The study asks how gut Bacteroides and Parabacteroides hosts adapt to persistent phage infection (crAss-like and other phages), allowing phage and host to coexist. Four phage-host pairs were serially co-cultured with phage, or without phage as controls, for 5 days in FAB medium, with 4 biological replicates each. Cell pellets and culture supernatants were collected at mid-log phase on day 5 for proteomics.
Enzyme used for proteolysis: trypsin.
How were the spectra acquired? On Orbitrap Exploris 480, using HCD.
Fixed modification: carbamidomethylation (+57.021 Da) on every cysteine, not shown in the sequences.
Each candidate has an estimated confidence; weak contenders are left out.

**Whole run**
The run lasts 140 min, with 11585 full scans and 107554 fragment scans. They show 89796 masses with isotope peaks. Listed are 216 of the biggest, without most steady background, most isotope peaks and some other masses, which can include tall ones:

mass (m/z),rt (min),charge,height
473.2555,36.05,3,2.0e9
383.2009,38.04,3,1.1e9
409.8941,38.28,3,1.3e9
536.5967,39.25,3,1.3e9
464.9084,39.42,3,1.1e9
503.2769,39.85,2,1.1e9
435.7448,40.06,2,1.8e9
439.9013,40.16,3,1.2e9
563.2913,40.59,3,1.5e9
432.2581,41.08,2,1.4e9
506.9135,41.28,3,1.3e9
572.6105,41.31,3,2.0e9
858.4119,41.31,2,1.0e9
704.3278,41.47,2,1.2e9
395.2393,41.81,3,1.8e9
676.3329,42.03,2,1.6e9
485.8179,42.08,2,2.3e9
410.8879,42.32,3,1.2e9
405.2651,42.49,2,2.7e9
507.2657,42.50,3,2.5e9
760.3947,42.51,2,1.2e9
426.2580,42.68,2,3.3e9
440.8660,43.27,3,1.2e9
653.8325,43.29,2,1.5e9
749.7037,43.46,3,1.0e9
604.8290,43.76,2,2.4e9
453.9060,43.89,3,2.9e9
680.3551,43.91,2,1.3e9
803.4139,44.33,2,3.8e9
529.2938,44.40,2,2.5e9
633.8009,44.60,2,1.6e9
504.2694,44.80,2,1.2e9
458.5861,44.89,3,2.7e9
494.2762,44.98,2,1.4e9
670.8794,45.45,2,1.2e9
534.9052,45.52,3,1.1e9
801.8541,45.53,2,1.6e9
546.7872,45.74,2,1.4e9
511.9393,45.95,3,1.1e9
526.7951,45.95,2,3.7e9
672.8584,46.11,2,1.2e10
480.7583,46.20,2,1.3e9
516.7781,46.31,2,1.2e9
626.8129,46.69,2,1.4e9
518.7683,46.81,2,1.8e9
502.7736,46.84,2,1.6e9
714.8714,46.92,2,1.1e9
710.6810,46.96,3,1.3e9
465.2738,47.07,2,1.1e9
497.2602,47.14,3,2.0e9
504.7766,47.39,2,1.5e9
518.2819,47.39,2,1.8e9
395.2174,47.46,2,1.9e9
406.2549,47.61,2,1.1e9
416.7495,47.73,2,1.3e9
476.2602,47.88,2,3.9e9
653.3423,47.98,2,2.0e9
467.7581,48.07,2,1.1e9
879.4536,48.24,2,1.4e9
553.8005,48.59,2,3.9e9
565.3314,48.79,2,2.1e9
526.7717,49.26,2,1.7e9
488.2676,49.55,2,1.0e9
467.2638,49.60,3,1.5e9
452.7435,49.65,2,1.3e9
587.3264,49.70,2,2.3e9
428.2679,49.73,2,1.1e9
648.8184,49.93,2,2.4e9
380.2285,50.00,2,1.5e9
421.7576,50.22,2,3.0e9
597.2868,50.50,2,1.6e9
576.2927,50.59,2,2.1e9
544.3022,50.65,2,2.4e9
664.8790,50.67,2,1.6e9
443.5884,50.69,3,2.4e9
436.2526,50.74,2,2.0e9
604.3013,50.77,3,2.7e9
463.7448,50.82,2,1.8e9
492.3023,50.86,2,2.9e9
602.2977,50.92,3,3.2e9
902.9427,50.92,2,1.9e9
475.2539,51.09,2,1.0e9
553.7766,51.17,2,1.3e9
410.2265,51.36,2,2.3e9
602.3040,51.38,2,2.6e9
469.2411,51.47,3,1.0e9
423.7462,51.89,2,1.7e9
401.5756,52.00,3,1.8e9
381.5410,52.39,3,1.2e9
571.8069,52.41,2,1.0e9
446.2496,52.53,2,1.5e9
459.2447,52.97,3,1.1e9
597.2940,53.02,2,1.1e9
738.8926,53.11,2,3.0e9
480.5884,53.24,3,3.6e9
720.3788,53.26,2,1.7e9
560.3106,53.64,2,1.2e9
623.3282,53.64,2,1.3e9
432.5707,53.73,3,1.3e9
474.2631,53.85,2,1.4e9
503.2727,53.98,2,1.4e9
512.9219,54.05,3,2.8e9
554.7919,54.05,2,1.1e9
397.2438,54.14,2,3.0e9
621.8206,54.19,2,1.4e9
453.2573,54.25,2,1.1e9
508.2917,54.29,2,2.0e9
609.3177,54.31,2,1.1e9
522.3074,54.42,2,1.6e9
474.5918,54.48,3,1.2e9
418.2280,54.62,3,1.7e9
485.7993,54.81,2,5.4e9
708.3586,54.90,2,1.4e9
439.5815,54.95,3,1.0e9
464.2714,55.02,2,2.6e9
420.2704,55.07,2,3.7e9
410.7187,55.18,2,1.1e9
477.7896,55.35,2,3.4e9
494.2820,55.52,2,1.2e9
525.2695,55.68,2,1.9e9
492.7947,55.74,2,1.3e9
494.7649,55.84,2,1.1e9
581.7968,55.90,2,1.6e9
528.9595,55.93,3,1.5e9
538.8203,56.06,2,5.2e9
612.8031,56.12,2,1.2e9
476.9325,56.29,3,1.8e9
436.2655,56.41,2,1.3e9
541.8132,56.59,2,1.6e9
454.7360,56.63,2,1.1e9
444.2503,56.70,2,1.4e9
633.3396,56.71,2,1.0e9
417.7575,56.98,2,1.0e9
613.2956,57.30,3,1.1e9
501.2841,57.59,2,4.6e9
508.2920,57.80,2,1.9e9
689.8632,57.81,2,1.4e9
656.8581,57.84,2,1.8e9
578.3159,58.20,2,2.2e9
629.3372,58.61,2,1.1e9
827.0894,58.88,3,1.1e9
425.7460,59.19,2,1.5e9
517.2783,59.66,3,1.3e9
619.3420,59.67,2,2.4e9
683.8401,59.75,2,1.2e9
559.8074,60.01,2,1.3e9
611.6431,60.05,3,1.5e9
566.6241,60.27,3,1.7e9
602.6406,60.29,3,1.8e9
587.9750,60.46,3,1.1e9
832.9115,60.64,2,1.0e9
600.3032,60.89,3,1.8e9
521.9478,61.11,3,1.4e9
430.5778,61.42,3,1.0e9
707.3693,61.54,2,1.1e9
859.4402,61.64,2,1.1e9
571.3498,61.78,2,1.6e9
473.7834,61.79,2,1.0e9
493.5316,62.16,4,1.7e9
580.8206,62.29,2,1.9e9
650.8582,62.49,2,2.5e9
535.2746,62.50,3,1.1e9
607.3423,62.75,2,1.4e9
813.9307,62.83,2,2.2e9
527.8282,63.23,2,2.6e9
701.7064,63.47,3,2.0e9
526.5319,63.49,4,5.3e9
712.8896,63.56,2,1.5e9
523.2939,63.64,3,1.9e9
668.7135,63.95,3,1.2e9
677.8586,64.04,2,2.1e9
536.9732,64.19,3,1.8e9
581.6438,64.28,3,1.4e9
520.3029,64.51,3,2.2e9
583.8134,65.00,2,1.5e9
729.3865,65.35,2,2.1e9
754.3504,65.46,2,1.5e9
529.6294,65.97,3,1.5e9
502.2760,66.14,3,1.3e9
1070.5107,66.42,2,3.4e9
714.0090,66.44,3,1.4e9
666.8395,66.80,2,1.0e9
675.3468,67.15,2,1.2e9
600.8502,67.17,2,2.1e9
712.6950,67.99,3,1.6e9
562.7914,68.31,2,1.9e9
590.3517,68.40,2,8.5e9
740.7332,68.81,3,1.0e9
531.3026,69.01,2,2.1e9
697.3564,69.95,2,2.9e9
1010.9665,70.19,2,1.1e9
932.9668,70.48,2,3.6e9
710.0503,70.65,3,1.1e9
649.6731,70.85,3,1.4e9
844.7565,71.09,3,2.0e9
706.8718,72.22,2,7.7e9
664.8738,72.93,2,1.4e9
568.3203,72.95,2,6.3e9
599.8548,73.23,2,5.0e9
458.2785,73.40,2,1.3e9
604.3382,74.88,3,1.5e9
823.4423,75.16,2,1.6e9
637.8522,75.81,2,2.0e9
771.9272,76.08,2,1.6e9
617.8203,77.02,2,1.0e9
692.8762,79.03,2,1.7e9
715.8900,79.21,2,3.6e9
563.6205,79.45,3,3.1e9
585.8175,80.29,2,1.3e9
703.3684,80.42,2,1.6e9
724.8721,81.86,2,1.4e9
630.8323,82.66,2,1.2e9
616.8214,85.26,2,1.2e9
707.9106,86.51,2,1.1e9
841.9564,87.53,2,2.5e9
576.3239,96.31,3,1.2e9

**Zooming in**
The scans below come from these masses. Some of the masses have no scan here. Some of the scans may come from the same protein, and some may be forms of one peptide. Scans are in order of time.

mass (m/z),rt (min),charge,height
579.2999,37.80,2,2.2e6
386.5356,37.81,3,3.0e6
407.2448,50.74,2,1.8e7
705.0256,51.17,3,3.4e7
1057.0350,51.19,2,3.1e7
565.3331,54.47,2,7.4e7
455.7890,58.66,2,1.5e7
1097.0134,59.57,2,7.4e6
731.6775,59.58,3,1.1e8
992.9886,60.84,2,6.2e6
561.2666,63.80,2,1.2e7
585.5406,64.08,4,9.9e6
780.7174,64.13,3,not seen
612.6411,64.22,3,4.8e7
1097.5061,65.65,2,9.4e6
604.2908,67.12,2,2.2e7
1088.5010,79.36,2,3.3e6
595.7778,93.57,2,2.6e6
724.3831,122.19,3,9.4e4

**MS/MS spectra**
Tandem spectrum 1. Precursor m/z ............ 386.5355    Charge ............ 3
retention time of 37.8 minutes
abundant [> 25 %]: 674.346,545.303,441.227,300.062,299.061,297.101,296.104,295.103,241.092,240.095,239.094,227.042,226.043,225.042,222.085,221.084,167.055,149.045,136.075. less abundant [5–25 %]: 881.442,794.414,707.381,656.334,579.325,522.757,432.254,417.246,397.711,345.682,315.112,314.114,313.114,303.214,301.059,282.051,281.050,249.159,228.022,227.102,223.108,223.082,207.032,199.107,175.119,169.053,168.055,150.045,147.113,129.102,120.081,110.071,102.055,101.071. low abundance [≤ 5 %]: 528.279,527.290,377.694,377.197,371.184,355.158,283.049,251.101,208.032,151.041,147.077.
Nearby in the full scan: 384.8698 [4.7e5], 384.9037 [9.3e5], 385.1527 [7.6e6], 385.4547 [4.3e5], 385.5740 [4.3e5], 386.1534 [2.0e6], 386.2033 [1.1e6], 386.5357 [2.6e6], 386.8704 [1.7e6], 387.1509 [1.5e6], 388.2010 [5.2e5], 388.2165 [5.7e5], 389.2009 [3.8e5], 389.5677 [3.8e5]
Rank 1: IYSSQFEKR
Conf.: 0.99
Matched peaks:
101.071,Q immonium
102.055,E immonium
120.081,F immonium
136.075,Y immonium
175.119,y1
249.159,a2
303.214,y2
345.682,y5-NH3^2
397.711,y6^2
432.254,y3
441.227,y7^2
522.757,y8^2
579.325,y4
707.381,y5
794.414,y6
881.442,y7

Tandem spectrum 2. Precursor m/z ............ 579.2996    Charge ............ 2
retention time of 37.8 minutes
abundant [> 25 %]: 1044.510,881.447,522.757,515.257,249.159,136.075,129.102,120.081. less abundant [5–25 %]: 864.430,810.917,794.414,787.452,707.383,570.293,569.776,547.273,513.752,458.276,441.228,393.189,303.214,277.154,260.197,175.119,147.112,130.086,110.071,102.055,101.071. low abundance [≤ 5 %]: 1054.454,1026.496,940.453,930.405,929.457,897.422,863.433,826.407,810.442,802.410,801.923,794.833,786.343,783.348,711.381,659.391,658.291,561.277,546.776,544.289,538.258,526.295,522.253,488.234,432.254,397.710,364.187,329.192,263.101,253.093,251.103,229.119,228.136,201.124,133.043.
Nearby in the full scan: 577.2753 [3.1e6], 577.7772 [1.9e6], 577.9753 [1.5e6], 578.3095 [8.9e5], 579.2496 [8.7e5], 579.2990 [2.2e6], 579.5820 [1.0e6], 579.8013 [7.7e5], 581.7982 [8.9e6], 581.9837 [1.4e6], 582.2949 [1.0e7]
The same neutral mass as scan 1, at another charge and at about the same time. The peaks in common include scan 1's y2, y3, y5, y6, y6^2, y7, y7^2 and y8^2.
Rank 1: IYSSQFEKR
Conf.: 0.99
Matched peaks:
101.071,Q immonium
102.055,E immonium
120.081,F immonium
136.075,Y immonium
175.119,y1
249.159,a2
251.103,YS internal
277.154,b2
303.214,y2
364.187,b3
397.710,y6^2
432.254,y3
441.228,y7^2
513.752,y8-H2O^2
522.757,y8^2
570.293,prec-H2O^2
707.383,y5
794.414,y6
863.433,y7-H2O
881.447,y7
1026.496,y8-H2O
1044.510,y8

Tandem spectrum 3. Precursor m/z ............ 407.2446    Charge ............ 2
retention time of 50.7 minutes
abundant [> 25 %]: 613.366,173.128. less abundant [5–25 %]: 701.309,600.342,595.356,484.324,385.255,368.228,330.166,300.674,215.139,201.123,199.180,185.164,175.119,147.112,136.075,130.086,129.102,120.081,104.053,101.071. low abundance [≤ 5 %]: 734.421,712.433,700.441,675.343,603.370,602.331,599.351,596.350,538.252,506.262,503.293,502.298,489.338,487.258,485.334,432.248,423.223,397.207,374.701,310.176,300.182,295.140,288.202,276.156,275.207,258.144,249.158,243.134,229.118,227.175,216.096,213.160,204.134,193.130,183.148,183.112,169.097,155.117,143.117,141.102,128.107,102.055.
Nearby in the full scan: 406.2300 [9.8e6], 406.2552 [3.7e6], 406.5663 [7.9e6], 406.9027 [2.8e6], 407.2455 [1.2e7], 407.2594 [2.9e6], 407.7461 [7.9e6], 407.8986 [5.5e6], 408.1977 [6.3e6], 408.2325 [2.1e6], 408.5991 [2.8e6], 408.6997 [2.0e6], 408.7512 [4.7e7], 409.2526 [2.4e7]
Rank 1: TVEVPLR
Conf.: 0.99
Matched peaks:
102.055,E immonium
173.128,a2
175.119,y1
183.112,b2-H2O
201.123,b2
229.118,VE internal
288.202,y2
330.166,b3
368.228,y3-NH3
385.255,y3
484.324,y4
595.356,y5-H2O
613.366,y5
712.433,y6

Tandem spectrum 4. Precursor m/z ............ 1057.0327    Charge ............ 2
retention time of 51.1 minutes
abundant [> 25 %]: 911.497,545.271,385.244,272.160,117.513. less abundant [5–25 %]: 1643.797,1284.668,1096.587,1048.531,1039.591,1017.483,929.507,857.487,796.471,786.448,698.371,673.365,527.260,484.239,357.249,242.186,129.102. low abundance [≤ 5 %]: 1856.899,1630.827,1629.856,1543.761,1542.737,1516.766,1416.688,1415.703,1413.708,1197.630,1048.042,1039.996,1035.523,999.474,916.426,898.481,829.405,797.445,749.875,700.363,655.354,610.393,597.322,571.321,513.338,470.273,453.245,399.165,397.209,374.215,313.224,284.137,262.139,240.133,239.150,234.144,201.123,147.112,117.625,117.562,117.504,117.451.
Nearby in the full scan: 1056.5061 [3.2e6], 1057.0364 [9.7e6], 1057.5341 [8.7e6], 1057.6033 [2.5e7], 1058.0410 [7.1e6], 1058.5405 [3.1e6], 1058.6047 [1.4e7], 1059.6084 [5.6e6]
Rank 1: KQNVTEESTPTTVTLSYSK
Conf.: 0.99
Matched peaks:
129.102,y1-H2O
147.112,y1
234.144,y2
239.150,b2-H2O
240.133,b2-NH3
397.209,y3
453.245,b4-NH3
470.273,b4
484.239,y4
571.321,b5
597.322,y5
698.371,y6
700.363,b6
749.875,b14-H2O^2
797.445,y7
829.405,b7
898.481,y8
916.426,b8
999.474,b9-H2O
1017.483,b9
1048.042,prec-H2O^2
1048.531,prec-NH3^2
1096.587,y10
1197.630,y11
1284.668,y12
1413.708,y13
1415.703,b13
1516.766,b14
1542.737,y14
1629.856,b15
1643.797,y15
1856.899,y17

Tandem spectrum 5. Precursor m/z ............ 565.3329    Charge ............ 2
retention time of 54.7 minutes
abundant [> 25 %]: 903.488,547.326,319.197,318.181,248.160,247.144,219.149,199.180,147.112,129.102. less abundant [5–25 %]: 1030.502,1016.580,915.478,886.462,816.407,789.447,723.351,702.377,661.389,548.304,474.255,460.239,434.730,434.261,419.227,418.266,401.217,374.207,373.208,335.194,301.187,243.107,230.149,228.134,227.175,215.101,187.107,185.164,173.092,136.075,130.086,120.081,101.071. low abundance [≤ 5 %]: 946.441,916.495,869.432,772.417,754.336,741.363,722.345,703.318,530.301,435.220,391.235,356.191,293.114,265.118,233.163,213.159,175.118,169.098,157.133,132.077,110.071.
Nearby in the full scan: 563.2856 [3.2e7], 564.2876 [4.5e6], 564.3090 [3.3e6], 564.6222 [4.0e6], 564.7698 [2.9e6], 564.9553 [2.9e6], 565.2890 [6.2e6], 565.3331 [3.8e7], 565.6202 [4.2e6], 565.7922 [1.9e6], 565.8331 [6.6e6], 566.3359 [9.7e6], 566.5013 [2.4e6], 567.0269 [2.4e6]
Rank 1: LLNQLNVSTK
Conf.: 0.99
Matched peaks:
101.071,Q immonium
129.102,y1-H2O
130.086,y1-NH3
147.112,y1
199.180,a2
227.175,b2
230.149,y2-H2O
248.160,y2
335.194,y3
356.191,LNQ internal
434.261,y4
548.304,y5
661.389,y6
772.417,y7-NH3
789.447,y7
886.462,y8-NH3
903.488,y8
1016.580,y9
Likely also present: VDVNDLTPEK [z=2] - b2 215.101, y3 373.208, y4 474.255, y7 816.407, y8 915.478, y9 1030.502

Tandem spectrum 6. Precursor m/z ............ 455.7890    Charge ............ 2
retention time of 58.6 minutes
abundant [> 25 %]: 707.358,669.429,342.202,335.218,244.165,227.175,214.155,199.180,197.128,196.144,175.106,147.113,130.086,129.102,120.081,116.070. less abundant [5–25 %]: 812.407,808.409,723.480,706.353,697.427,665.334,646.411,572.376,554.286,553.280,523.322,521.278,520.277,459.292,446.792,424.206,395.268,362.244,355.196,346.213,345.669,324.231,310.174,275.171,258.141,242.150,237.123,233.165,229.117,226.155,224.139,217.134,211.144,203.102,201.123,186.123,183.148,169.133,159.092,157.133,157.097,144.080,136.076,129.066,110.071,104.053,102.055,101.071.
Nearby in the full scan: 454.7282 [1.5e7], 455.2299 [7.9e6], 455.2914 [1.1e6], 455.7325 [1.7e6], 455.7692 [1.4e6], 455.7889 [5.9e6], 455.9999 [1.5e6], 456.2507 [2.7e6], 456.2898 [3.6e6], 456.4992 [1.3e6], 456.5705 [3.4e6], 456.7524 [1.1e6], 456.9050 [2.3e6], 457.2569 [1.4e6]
Rank 1: QIPLLAQK
Conf.: 0.99
Matched peaks:
101.071,a1
129.102,y1-H2O
130.086,y1-NH3
147.113,y1
214.155,a2
224.139,b2-H2O
242.150,b2
258.141,y2-NH3
275.171,y2
335.218,y6^2
395.268,PLLA internal
459.292,y4
523.322,PLLAQ internal
572.376,y5
669.429,y6

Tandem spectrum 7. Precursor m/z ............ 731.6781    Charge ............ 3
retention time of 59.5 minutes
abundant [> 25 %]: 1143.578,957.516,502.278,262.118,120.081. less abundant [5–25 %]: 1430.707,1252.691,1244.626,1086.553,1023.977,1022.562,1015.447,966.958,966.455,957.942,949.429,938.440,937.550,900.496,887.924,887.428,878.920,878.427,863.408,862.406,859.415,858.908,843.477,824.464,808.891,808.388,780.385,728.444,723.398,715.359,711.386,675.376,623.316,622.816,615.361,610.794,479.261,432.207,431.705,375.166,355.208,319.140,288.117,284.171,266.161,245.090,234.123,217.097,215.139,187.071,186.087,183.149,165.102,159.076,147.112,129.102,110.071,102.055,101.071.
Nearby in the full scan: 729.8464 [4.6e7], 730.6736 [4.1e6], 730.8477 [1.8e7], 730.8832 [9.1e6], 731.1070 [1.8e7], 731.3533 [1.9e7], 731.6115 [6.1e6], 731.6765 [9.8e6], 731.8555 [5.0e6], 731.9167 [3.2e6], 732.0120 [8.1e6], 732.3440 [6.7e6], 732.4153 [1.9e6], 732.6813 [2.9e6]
Rank 1: FNGTGTGEGQTGEGGDLIFAHK
Conf.: 0.99
Matched peaks:
101.071,Q immonium
102.055,E immonium
110.071,H immonium
120.081,F immonium
129.102,y1-H2O
147.112,y1
159.076,GT internal
186.087,GQ internal
187.071,GE internal
234.123,a2
245.090,b2-NH3
262.118,b2
266.161,y2-H2O
284.171,y2
288.117,TGE internal
319.140,b3
355.208,y3
479.261,y9^2
502.278,y4
615.361,y5
622.816,y12^2
623.316,y12^2+i
715.359,y14^2
728.444,y6
808.388,y16^2
808.891,y16^2+i
843.477,y7
858.908,y17^2
859.415,y17^2+i
878.427,y18-H2O^2
887.428,y18^2
887.924,y18^2+i
900.496,y8
957.516,y9
957.942,y20-NH3^2
966.455,y20^2
966.958,y20^2+i
1015.447,b21-NH3^2
1086.553,y10
1143.578,y11
1244.626,y12

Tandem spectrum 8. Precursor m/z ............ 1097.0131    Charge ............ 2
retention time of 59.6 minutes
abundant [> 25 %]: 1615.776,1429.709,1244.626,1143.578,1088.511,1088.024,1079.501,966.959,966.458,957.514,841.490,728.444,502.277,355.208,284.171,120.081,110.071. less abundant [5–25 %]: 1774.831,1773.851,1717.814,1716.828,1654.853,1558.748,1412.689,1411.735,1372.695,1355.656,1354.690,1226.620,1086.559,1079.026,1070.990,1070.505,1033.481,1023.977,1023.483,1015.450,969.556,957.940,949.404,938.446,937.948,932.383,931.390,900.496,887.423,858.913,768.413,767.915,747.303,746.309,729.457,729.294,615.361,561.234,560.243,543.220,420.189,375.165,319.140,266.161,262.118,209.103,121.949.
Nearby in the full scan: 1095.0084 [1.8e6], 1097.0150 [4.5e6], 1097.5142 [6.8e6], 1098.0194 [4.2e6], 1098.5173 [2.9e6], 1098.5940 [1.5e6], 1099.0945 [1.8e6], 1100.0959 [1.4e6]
The same neutral mass as scan 7, at another charge and at about the same time. Shared peaks include scan 7's y8, y9, y10, y11, y12, y17^2, y18^2 and y20^2.
Rank 1: FNGTGTGEGQTGEGGDLIFAHK
Conf.: 0.99
Matched peaks:
110.071,H immonium
120.081,F immonium
209.103,AH internal
262.118,b2
266.161,y2-H2O
284.171,y2
319.140,b3
355.208,y3
420.189,b4
502.277,y4
560.243,b6-H2O
561.234,b6-NH3
615.361,y5
728.444,y6
746.309,b8-H2O
858.913,y17^2
887.423,y18^2
900.496,y8
931.390,b10-H2O
932.383,b10-NH3
937.948,y19^2
938.446,y19^2+i
949.404,b10
957.514,y9
957.940,y20-NH3^2
966.458,y20^2
966.959,y20^2+i
1015.450,b21-NH3^2
1023.483,y21^2
1023.977,y21^2+i
1086.559,y10
1088.511,prec-NH3^2
1143.578,y11
1226.620,y12-H2O
1244.626,y12
1355.656,y13-NH3
1372.695,y13
1412.689,y14-NH3
1429.709,y14
1558.748,y15
1615.776,y16
1716.828,y17
1773.851,y18

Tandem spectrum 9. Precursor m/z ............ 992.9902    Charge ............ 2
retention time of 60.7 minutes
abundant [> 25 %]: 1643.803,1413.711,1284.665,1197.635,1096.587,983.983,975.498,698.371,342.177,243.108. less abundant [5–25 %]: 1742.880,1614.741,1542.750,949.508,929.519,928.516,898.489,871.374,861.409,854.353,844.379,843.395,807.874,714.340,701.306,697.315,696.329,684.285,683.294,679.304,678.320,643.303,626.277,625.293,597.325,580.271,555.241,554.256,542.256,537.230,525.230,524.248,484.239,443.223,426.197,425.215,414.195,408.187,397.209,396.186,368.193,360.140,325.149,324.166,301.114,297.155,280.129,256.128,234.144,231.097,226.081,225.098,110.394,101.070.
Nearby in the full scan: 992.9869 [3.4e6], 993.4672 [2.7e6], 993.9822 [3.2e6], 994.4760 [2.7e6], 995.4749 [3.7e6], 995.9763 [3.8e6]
Against scan 4, this peptide measures about 128.08 Da lighter. Shared peaks include that scan's y6, y8, y10, y11, y12, y13, y14 and y15. Moved by the same mass: that scan's b7 to 701.306 (b6 here).
Rank 1: QNVTEESTPTTVTLSYSK
Conf.: 0.99
Matched peaks:
101.070,a1
225.098,b2-H2O
226.081,b2-NH3
231.097,TE internal
234.144,y2
243.108,b2
324.166,b3-H2O
325.149,b3-NH3
342.177,b3
360.140,TEE internal
397.209,y3
425.215,b4-H2O
426.197,b4-NH3
443.223,b4
484.239,y4
554.256,b5-H2O
555.241,b5-NH3
597.325,y5
683.294,b6-H2O
684.285,b6-NH3
698.371,y6
701.306,b6
871.374,b8-H2O
898.489,y8
983.983,prec-H2O^2
1096.587,y10
1197.635,y11
1284.665,y12
1413.711,y13
1542.750,y14
1643.803,y15
1742.880,y16

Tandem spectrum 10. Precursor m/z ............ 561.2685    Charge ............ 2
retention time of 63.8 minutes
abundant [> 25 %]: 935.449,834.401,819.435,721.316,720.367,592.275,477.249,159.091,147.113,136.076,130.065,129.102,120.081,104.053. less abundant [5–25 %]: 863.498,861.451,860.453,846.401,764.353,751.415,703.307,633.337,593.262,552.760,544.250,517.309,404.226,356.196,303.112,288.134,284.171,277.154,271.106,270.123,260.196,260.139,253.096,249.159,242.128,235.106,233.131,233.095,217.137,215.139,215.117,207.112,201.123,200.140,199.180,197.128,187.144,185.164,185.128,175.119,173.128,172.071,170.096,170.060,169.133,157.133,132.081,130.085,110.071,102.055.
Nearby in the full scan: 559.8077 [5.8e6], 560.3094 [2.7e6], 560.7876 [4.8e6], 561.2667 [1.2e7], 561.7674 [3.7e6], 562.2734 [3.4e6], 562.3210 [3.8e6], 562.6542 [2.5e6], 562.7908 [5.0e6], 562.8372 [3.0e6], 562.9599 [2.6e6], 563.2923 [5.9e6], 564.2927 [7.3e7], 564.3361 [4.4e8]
Rank 1: WTIEDGCLK
Conf.: 0.75
Runners-up: WTIEDGCIK, probability 0.25
Matched peaks, assuming the first:
102.055,E immonium
129.102,y1-H2O
130.085,y1-NH3
147.113,y1
159.091,W immonium
260.139,a2
260.196,y2
270.123,b2-H2O
288.134,b2
477.249,y4
552.760,prec-NH3^2
592.275,y5
703.307,y6-H2O
721.316,y6
834.401,y7
935.449,y8

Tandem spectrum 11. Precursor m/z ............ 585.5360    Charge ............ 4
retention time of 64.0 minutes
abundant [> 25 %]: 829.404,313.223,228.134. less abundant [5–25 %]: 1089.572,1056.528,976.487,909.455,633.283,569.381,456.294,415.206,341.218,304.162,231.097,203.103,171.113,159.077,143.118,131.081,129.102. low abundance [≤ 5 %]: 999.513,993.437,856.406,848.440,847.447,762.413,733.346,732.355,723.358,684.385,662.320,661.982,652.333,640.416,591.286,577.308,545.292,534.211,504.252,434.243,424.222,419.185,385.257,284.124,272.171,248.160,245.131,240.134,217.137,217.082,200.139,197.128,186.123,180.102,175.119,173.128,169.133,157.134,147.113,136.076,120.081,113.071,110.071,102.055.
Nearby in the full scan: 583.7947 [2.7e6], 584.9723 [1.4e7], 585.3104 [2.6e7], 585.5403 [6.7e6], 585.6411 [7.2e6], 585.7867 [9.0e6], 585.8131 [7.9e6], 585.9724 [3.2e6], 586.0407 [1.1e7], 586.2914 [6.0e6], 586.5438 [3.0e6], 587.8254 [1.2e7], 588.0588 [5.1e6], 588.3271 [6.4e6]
Rank 1: GTVVHGQNDENVLEYHLWTK
Conf.: 0.90
Matched peaks:
102.055,E immonium
110.071,H immonium
129.102,y1-H2O
131.081,a2
136.076,Y immonium
147.113,y1
159.077,b2
240.134,b3-H2O
248.160,y2
424.222,y6^2
434.243,y3
545.292,y8^2
662.320,b7-NH3
684.385,y5
847.447,y6
976.487,y7
1089.572,y8
Likely also present: IGGIPVVDDER [z=2] - b2 171.113, y1 175.119, b3 228.134, y2 304.162, b4 341.218, y3 419.185, y5 633.283, y6 732.355, y7 829.404, y9 999.513, y10 1056.528

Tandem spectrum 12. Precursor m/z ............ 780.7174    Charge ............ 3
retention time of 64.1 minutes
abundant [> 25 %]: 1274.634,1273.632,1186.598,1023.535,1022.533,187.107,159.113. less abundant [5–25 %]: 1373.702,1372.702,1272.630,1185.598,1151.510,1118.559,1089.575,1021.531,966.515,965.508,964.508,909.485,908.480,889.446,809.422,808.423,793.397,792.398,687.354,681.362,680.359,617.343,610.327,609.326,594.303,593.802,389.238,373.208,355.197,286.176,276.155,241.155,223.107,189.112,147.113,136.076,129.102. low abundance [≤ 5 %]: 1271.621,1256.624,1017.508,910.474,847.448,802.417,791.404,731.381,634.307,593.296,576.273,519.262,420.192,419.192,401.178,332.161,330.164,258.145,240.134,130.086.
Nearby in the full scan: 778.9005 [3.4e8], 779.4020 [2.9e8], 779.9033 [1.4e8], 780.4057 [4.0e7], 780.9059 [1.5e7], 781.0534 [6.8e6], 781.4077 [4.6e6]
Rank 1: GTVVHGQNDENVLEYHLWTK via the M+1 peak
Conf.: 0.80
Matched peaks:
129.102,y1-H2O
130.086,y1-NH3
136.076,Y immonium
147.113,y1
240.134,b3-H2O
258.145,b3
793.397,b8
847.448,y6
1089.575,y8
1151.510,b11

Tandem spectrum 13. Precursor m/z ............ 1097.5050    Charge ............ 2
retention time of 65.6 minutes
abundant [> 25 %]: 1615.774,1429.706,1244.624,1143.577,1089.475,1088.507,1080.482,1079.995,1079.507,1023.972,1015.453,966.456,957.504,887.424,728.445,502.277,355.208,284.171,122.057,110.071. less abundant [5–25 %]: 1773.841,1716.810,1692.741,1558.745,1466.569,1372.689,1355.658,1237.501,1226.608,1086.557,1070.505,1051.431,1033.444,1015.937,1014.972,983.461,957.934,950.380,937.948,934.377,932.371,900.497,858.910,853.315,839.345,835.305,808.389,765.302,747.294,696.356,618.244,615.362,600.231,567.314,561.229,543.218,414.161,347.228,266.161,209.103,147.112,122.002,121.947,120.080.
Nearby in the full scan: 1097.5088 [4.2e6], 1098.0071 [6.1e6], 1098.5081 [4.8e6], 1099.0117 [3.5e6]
Relative to scan 7, this peptide measures about 0.98 Da heavier. The peaks in common include that scan's y9, y10, y11, y12, y16^2, y17^2, y18^2 and y20^2.
Rank 1: FN(+0.98)GTGTGEGQTGEGGDLIFAHK
Conf.: 0.99
Matched peaks:
110.071,H immonium
120.080,F immonium
147.112,y1
209.103,AH internal
266.161,y2-H2O
284.171,y2
355.208,y3
502.277,y4
561.229,b6-H2O
615.362,y5
618.244,b7-H2O
728.445,y6
747.294,b8-H2O
765.302,b8
808.389,y16^2
858.910,y17^2
887.424,y18^2
900.497,y8
932.371,b10-H2O
937.948,y19^2
950.380,b10
957.504,y9
957.934,y20-NH3^2
966.456,y20^2
1014.972,y21-H2O^2
1015.453,b21-H2O^2
1015.937,b21-NH3^2
1023.972,y21^2
1051.431,b11
1086.557,y10
1088.507,prec-H2O^2
1143.577,y11
1226.608,y12-H2O
1237.501,b13
1244.624,y12
1355.658,y13-NH3
1372.689,y13
1429.706,y14
1466.569,b16
1558.745,y15
1615.774,y16
1692.741,b18
1716.810,y17
1773.841,y18

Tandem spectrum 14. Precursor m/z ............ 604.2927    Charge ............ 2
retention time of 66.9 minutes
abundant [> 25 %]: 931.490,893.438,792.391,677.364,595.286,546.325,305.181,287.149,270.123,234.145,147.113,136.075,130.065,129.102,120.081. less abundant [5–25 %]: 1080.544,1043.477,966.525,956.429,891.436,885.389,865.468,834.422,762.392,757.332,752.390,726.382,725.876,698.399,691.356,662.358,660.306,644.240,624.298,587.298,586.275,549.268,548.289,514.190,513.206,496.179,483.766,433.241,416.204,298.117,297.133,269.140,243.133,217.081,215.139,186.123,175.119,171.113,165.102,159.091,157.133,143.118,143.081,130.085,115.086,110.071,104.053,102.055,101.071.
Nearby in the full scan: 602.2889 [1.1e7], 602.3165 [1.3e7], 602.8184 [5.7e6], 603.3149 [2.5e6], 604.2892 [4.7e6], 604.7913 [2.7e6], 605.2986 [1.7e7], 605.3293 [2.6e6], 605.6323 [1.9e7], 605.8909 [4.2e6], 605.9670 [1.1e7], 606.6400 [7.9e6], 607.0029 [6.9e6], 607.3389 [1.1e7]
Rank 1: QWTDMLQASK
Conf.: 0.99
Matched peaks:
101.071,a1
104.053,M immonium
129.102,y1-H2O
130.085,y1-NH3
147.113,y1
159.091,W immonium
217.081,TD internal
234.145,y2
287.149,a2
297.133,b2-H2O
298.117,b2-NH3
305.181,y3
433.241,y4
513.206,b4-H2O
514.190,b4-NH3
546.325,y5
595.286,prec-H2O^2
677.364,y6
757.332,b6-H2O
792.391,y7
885.389,b7-H2O
893.438,y8
956.429,b8-H2O

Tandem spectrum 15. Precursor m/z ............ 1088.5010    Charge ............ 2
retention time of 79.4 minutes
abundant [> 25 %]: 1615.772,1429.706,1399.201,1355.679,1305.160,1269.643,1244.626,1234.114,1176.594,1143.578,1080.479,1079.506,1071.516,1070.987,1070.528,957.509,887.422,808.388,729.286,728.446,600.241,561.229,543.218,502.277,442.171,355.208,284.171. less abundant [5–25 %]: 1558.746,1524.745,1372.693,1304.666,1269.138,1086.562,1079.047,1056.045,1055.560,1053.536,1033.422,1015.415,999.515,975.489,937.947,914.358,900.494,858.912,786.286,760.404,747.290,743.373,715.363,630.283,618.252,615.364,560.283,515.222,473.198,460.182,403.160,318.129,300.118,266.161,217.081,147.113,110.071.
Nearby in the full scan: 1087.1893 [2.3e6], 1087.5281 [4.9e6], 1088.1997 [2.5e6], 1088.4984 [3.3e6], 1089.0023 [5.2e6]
Against scan 8, the neutral mass is about 17.02 Da lighter. The peaks in common include scan 8's y12, y13, y14, y15, y16, y17^2, y18^2 and y19^2. Shifted by that mass: scan 8's b4 to 403.160.
Rank 1: FN(-17.03)GTGTGEGQTGEGGDLIFAHK
Conf.: 0.70
Matched peaks:
110.071,H immonium
147.113,y1
266.161,y2-H2O
284.171,y2
355.208,y3
403.160,b4
442.171,b5-H2O
460.182,b5
502.277,y4
543.218,b6-H2O
561.229,b6
600.241,b7-H2O
615.364,y5
618.252,b7
715.363,y14^2
728.446,y6
729.286,b8-H2O
747.290,b8
808.388,y16^2
858.912,y17^2
887.422,y18^2
900.494,y8
914.358,b10-H2O
937.947,y19^2
957.509,y9
1015.415,b11-H2O
1033.422,b11
1086.562,y10
1143.578,y11
1244.626,y12
1372.693,y13
1429.706,y14
1558.746,y15
1615.772,y16

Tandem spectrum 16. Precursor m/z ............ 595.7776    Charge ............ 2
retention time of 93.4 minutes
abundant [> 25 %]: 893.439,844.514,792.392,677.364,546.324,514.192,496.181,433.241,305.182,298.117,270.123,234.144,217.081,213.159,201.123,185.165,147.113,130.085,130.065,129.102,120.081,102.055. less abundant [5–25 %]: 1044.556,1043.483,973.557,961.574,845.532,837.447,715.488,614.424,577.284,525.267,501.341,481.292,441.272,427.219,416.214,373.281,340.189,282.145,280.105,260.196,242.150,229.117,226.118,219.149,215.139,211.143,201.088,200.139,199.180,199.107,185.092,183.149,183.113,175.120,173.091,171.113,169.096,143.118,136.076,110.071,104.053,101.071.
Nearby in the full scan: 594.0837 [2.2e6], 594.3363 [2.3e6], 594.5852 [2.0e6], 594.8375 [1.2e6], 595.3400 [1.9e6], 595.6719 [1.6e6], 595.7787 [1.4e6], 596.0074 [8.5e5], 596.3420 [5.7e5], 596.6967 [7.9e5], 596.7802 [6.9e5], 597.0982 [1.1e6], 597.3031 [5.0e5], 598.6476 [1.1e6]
Compared with scan 14, the neutral mass is about 17.03 Da lighter. The peaks in common include scan 14's y1, y2, y3, y4, y5, y6, y7 and y8.
Rank 1: (-17.03)-QWTDMLQASK
Conf.: 0.99
Matched peaks:
101.071,Q immonium
104.053,M immonium
129.102,y1-H2O
130.085,y1-NH3
147.113,y1
234.144,y2
270.123,a2
280.105,b2-H2O
298.117,b2
305.182,y3
416.214,y4-NH3
433.241,y4
496.181,b4-H2O
514.192,b4
546.324,y5
677.364,y6
792.392,y7
893.439,y8
Likely also present: VIVEPTTAEETLQILK [z=3] - b2 213.159, y2 260.196, y3 373.281, b4 441.272, y4 501.341, y5 614.424, y7 844.514, y8 973.557

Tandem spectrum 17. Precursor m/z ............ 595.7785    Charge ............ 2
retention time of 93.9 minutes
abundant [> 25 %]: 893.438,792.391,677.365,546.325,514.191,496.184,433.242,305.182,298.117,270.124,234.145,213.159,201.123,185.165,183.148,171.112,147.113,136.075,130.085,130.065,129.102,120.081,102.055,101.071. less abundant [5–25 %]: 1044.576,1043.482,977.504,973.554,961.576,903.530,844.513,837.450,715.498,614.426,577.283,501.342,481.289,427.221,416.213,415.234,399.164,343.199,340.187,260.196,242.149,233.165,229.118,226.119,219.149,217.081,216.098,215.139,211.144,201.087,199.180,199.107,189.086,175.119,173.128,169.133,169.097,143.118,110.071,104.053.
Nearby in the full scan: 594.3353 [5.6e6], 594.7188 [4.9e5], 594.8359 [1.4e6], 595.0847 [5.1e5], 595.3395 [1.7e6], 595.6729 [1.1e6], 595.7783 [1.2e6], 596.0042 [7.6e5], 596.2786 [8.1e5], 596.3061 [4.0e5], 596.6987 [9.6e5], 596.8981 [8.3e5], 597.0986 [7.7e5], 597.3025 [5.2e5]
The same precursor as scan 16 and at about the same time. The peaks in common include that scan's y1, y2, y3, y4, y5, y6, y7 and y8.
Rank 1: (-17.03)-QWTDMLQASK
Conf.: 0.99
Matched peaks:
101.071,Q immonium
104.053,M immonium
129.102,y1-H2O
130.085,y1-NH3
147.113,y1
234.145,y2
270.124,a2
298.117,b2
305.182,y3
399.164,b3
415.234,y4-H2O
416.213,y4-NH3
433.242,y4
496.184,b4-H2O
514.191,b4
546.325,y5
677.365,y6
792.391,y7
893.438,y8
Likely also present: VIVEPTTAEETLQILK [z=3] - b2 213.159, y2 260.196, y4 501.342, y5 614.426, y7 844.513, y8 973.554

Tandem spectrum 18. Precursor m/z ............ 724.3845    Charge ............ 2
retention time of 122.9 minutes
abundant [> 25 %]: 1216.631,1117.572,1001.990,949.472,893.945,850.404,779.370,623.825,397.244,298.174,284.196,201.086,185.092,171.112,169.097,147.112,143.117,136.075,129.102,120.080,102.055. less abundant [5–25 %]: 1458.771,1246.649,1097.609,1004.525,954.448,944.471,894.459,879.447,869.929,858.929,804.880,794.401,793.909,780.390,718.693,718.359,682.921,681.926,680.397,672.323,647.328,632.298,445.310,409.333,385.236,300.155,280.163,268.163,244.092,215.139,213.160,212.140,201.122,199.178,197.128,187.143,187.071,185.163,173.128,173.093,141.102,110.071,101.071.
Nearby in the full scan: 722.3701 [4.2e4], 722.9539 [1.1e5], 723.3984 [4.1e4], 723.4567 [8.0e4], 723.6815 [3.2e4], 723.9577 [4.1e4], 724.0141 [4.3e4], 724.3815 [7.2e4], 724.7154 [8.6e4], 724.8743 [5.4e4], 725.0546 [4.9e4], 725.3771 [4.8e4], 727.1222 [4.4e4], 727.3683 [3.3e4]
Rank 1: none found

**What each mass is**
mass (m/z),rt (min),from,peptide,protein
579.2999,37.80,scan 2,IYSSQFEKR,YbbR-like protein (A0A6N2XG70)
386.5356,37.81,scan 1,IYSSQFEKR,YbbR-like protein (A0A6N2XG70)
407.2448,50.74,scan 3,TVEVPLR,YbbR-like protein (A0A6N2XG70)
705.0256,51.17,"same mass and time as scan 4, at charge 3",KQNVTEESTPTTVTLSYSK,DUF1080 domain-containing protein (A0A3E4KVZ5)
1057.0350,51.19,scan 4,KQNVTEESTPTTVTLSYSK,DUF1080 domain-containing protein (A0A3E4KVZ5)
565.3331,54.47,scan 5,LLNQLNVSTK,YbbR-like protein (A0A6N2XG70)
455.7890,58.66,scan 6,QIPLLAQK,YbbR-like protein (A0A6N2XG70)
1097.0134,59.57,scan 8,FNGTGTGEGQTGEGGDLIFAHK,DUF1080 domain-containing protein (A0A3E4KVZ5)
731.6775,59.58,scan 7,FNGTGTGEGQTGEGGDLIFAHK,DUF1080 domain-containing protein (A0A3E4KVZ5)
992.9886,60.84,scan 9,QNVTEESTPTTVTLSYSK,DUF1080 domain-containing protein (A0A3E4KVZ5)
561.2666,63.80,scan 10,WTIEDGCLK (I or L uncertain),DUF1080 domain-containing protein (A0A3E4KVZ5)
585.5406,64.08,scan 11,GTVVHGQNDENVLEYHLWTK,DUF1080 domain-containing protein (A0A3E4KVZ5)
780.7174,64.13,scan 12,GTVVHGQNDENVLEYHLWTK via the M+1 peak (uncertain),"DUF1080 domain-containing protein (A0A3E4KVZ5), if the peptide is right"
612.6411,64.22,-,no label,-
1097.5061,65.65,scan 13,FN(+0.98)GTGTGEGQTGEGGDLIFAHK,DUF1080 domain-containing protein (A0A3E4KVZ5)
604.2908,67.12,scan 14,QWTDMLQASK,DUF1080 domain-containing protein (A0A3E4KVZ5)
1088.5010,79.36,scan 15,FN(-17.03)GTGTGEGQTGEGGDLIFAHK (uncertain),"DUF1080 domain-containing protein (A0A3E4KVZ5), if the peptide is right"
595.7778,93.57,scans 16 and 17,(-17.03)-QWTDMLQASK,DUF1080 domain-containing protein (A0A3E4KVZ5)
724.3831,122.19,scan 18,no label,-

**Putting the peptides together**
- Scans 1, 2, 3, 5 and 6: 4 peptides of YbbR-like protein (BILFYP9_04675, A0A6N2XG70, Bacteroides intestinalis). These scans cover residues 119-137, 216-223 and 245-251 of its 338 residues.
- Scans 4, 7, 8, 9, 10, 11, 13, 14, 16 and 17: 6 peptides of DUF1080 domain-containing protein (DWX27_16210, A0A3E4KVZ5, Bacteroides intestinalis). These scans cover residues 26-44, 87-117 and 216-245 of its 290 residues. Scans 12 and 15 may belong here too.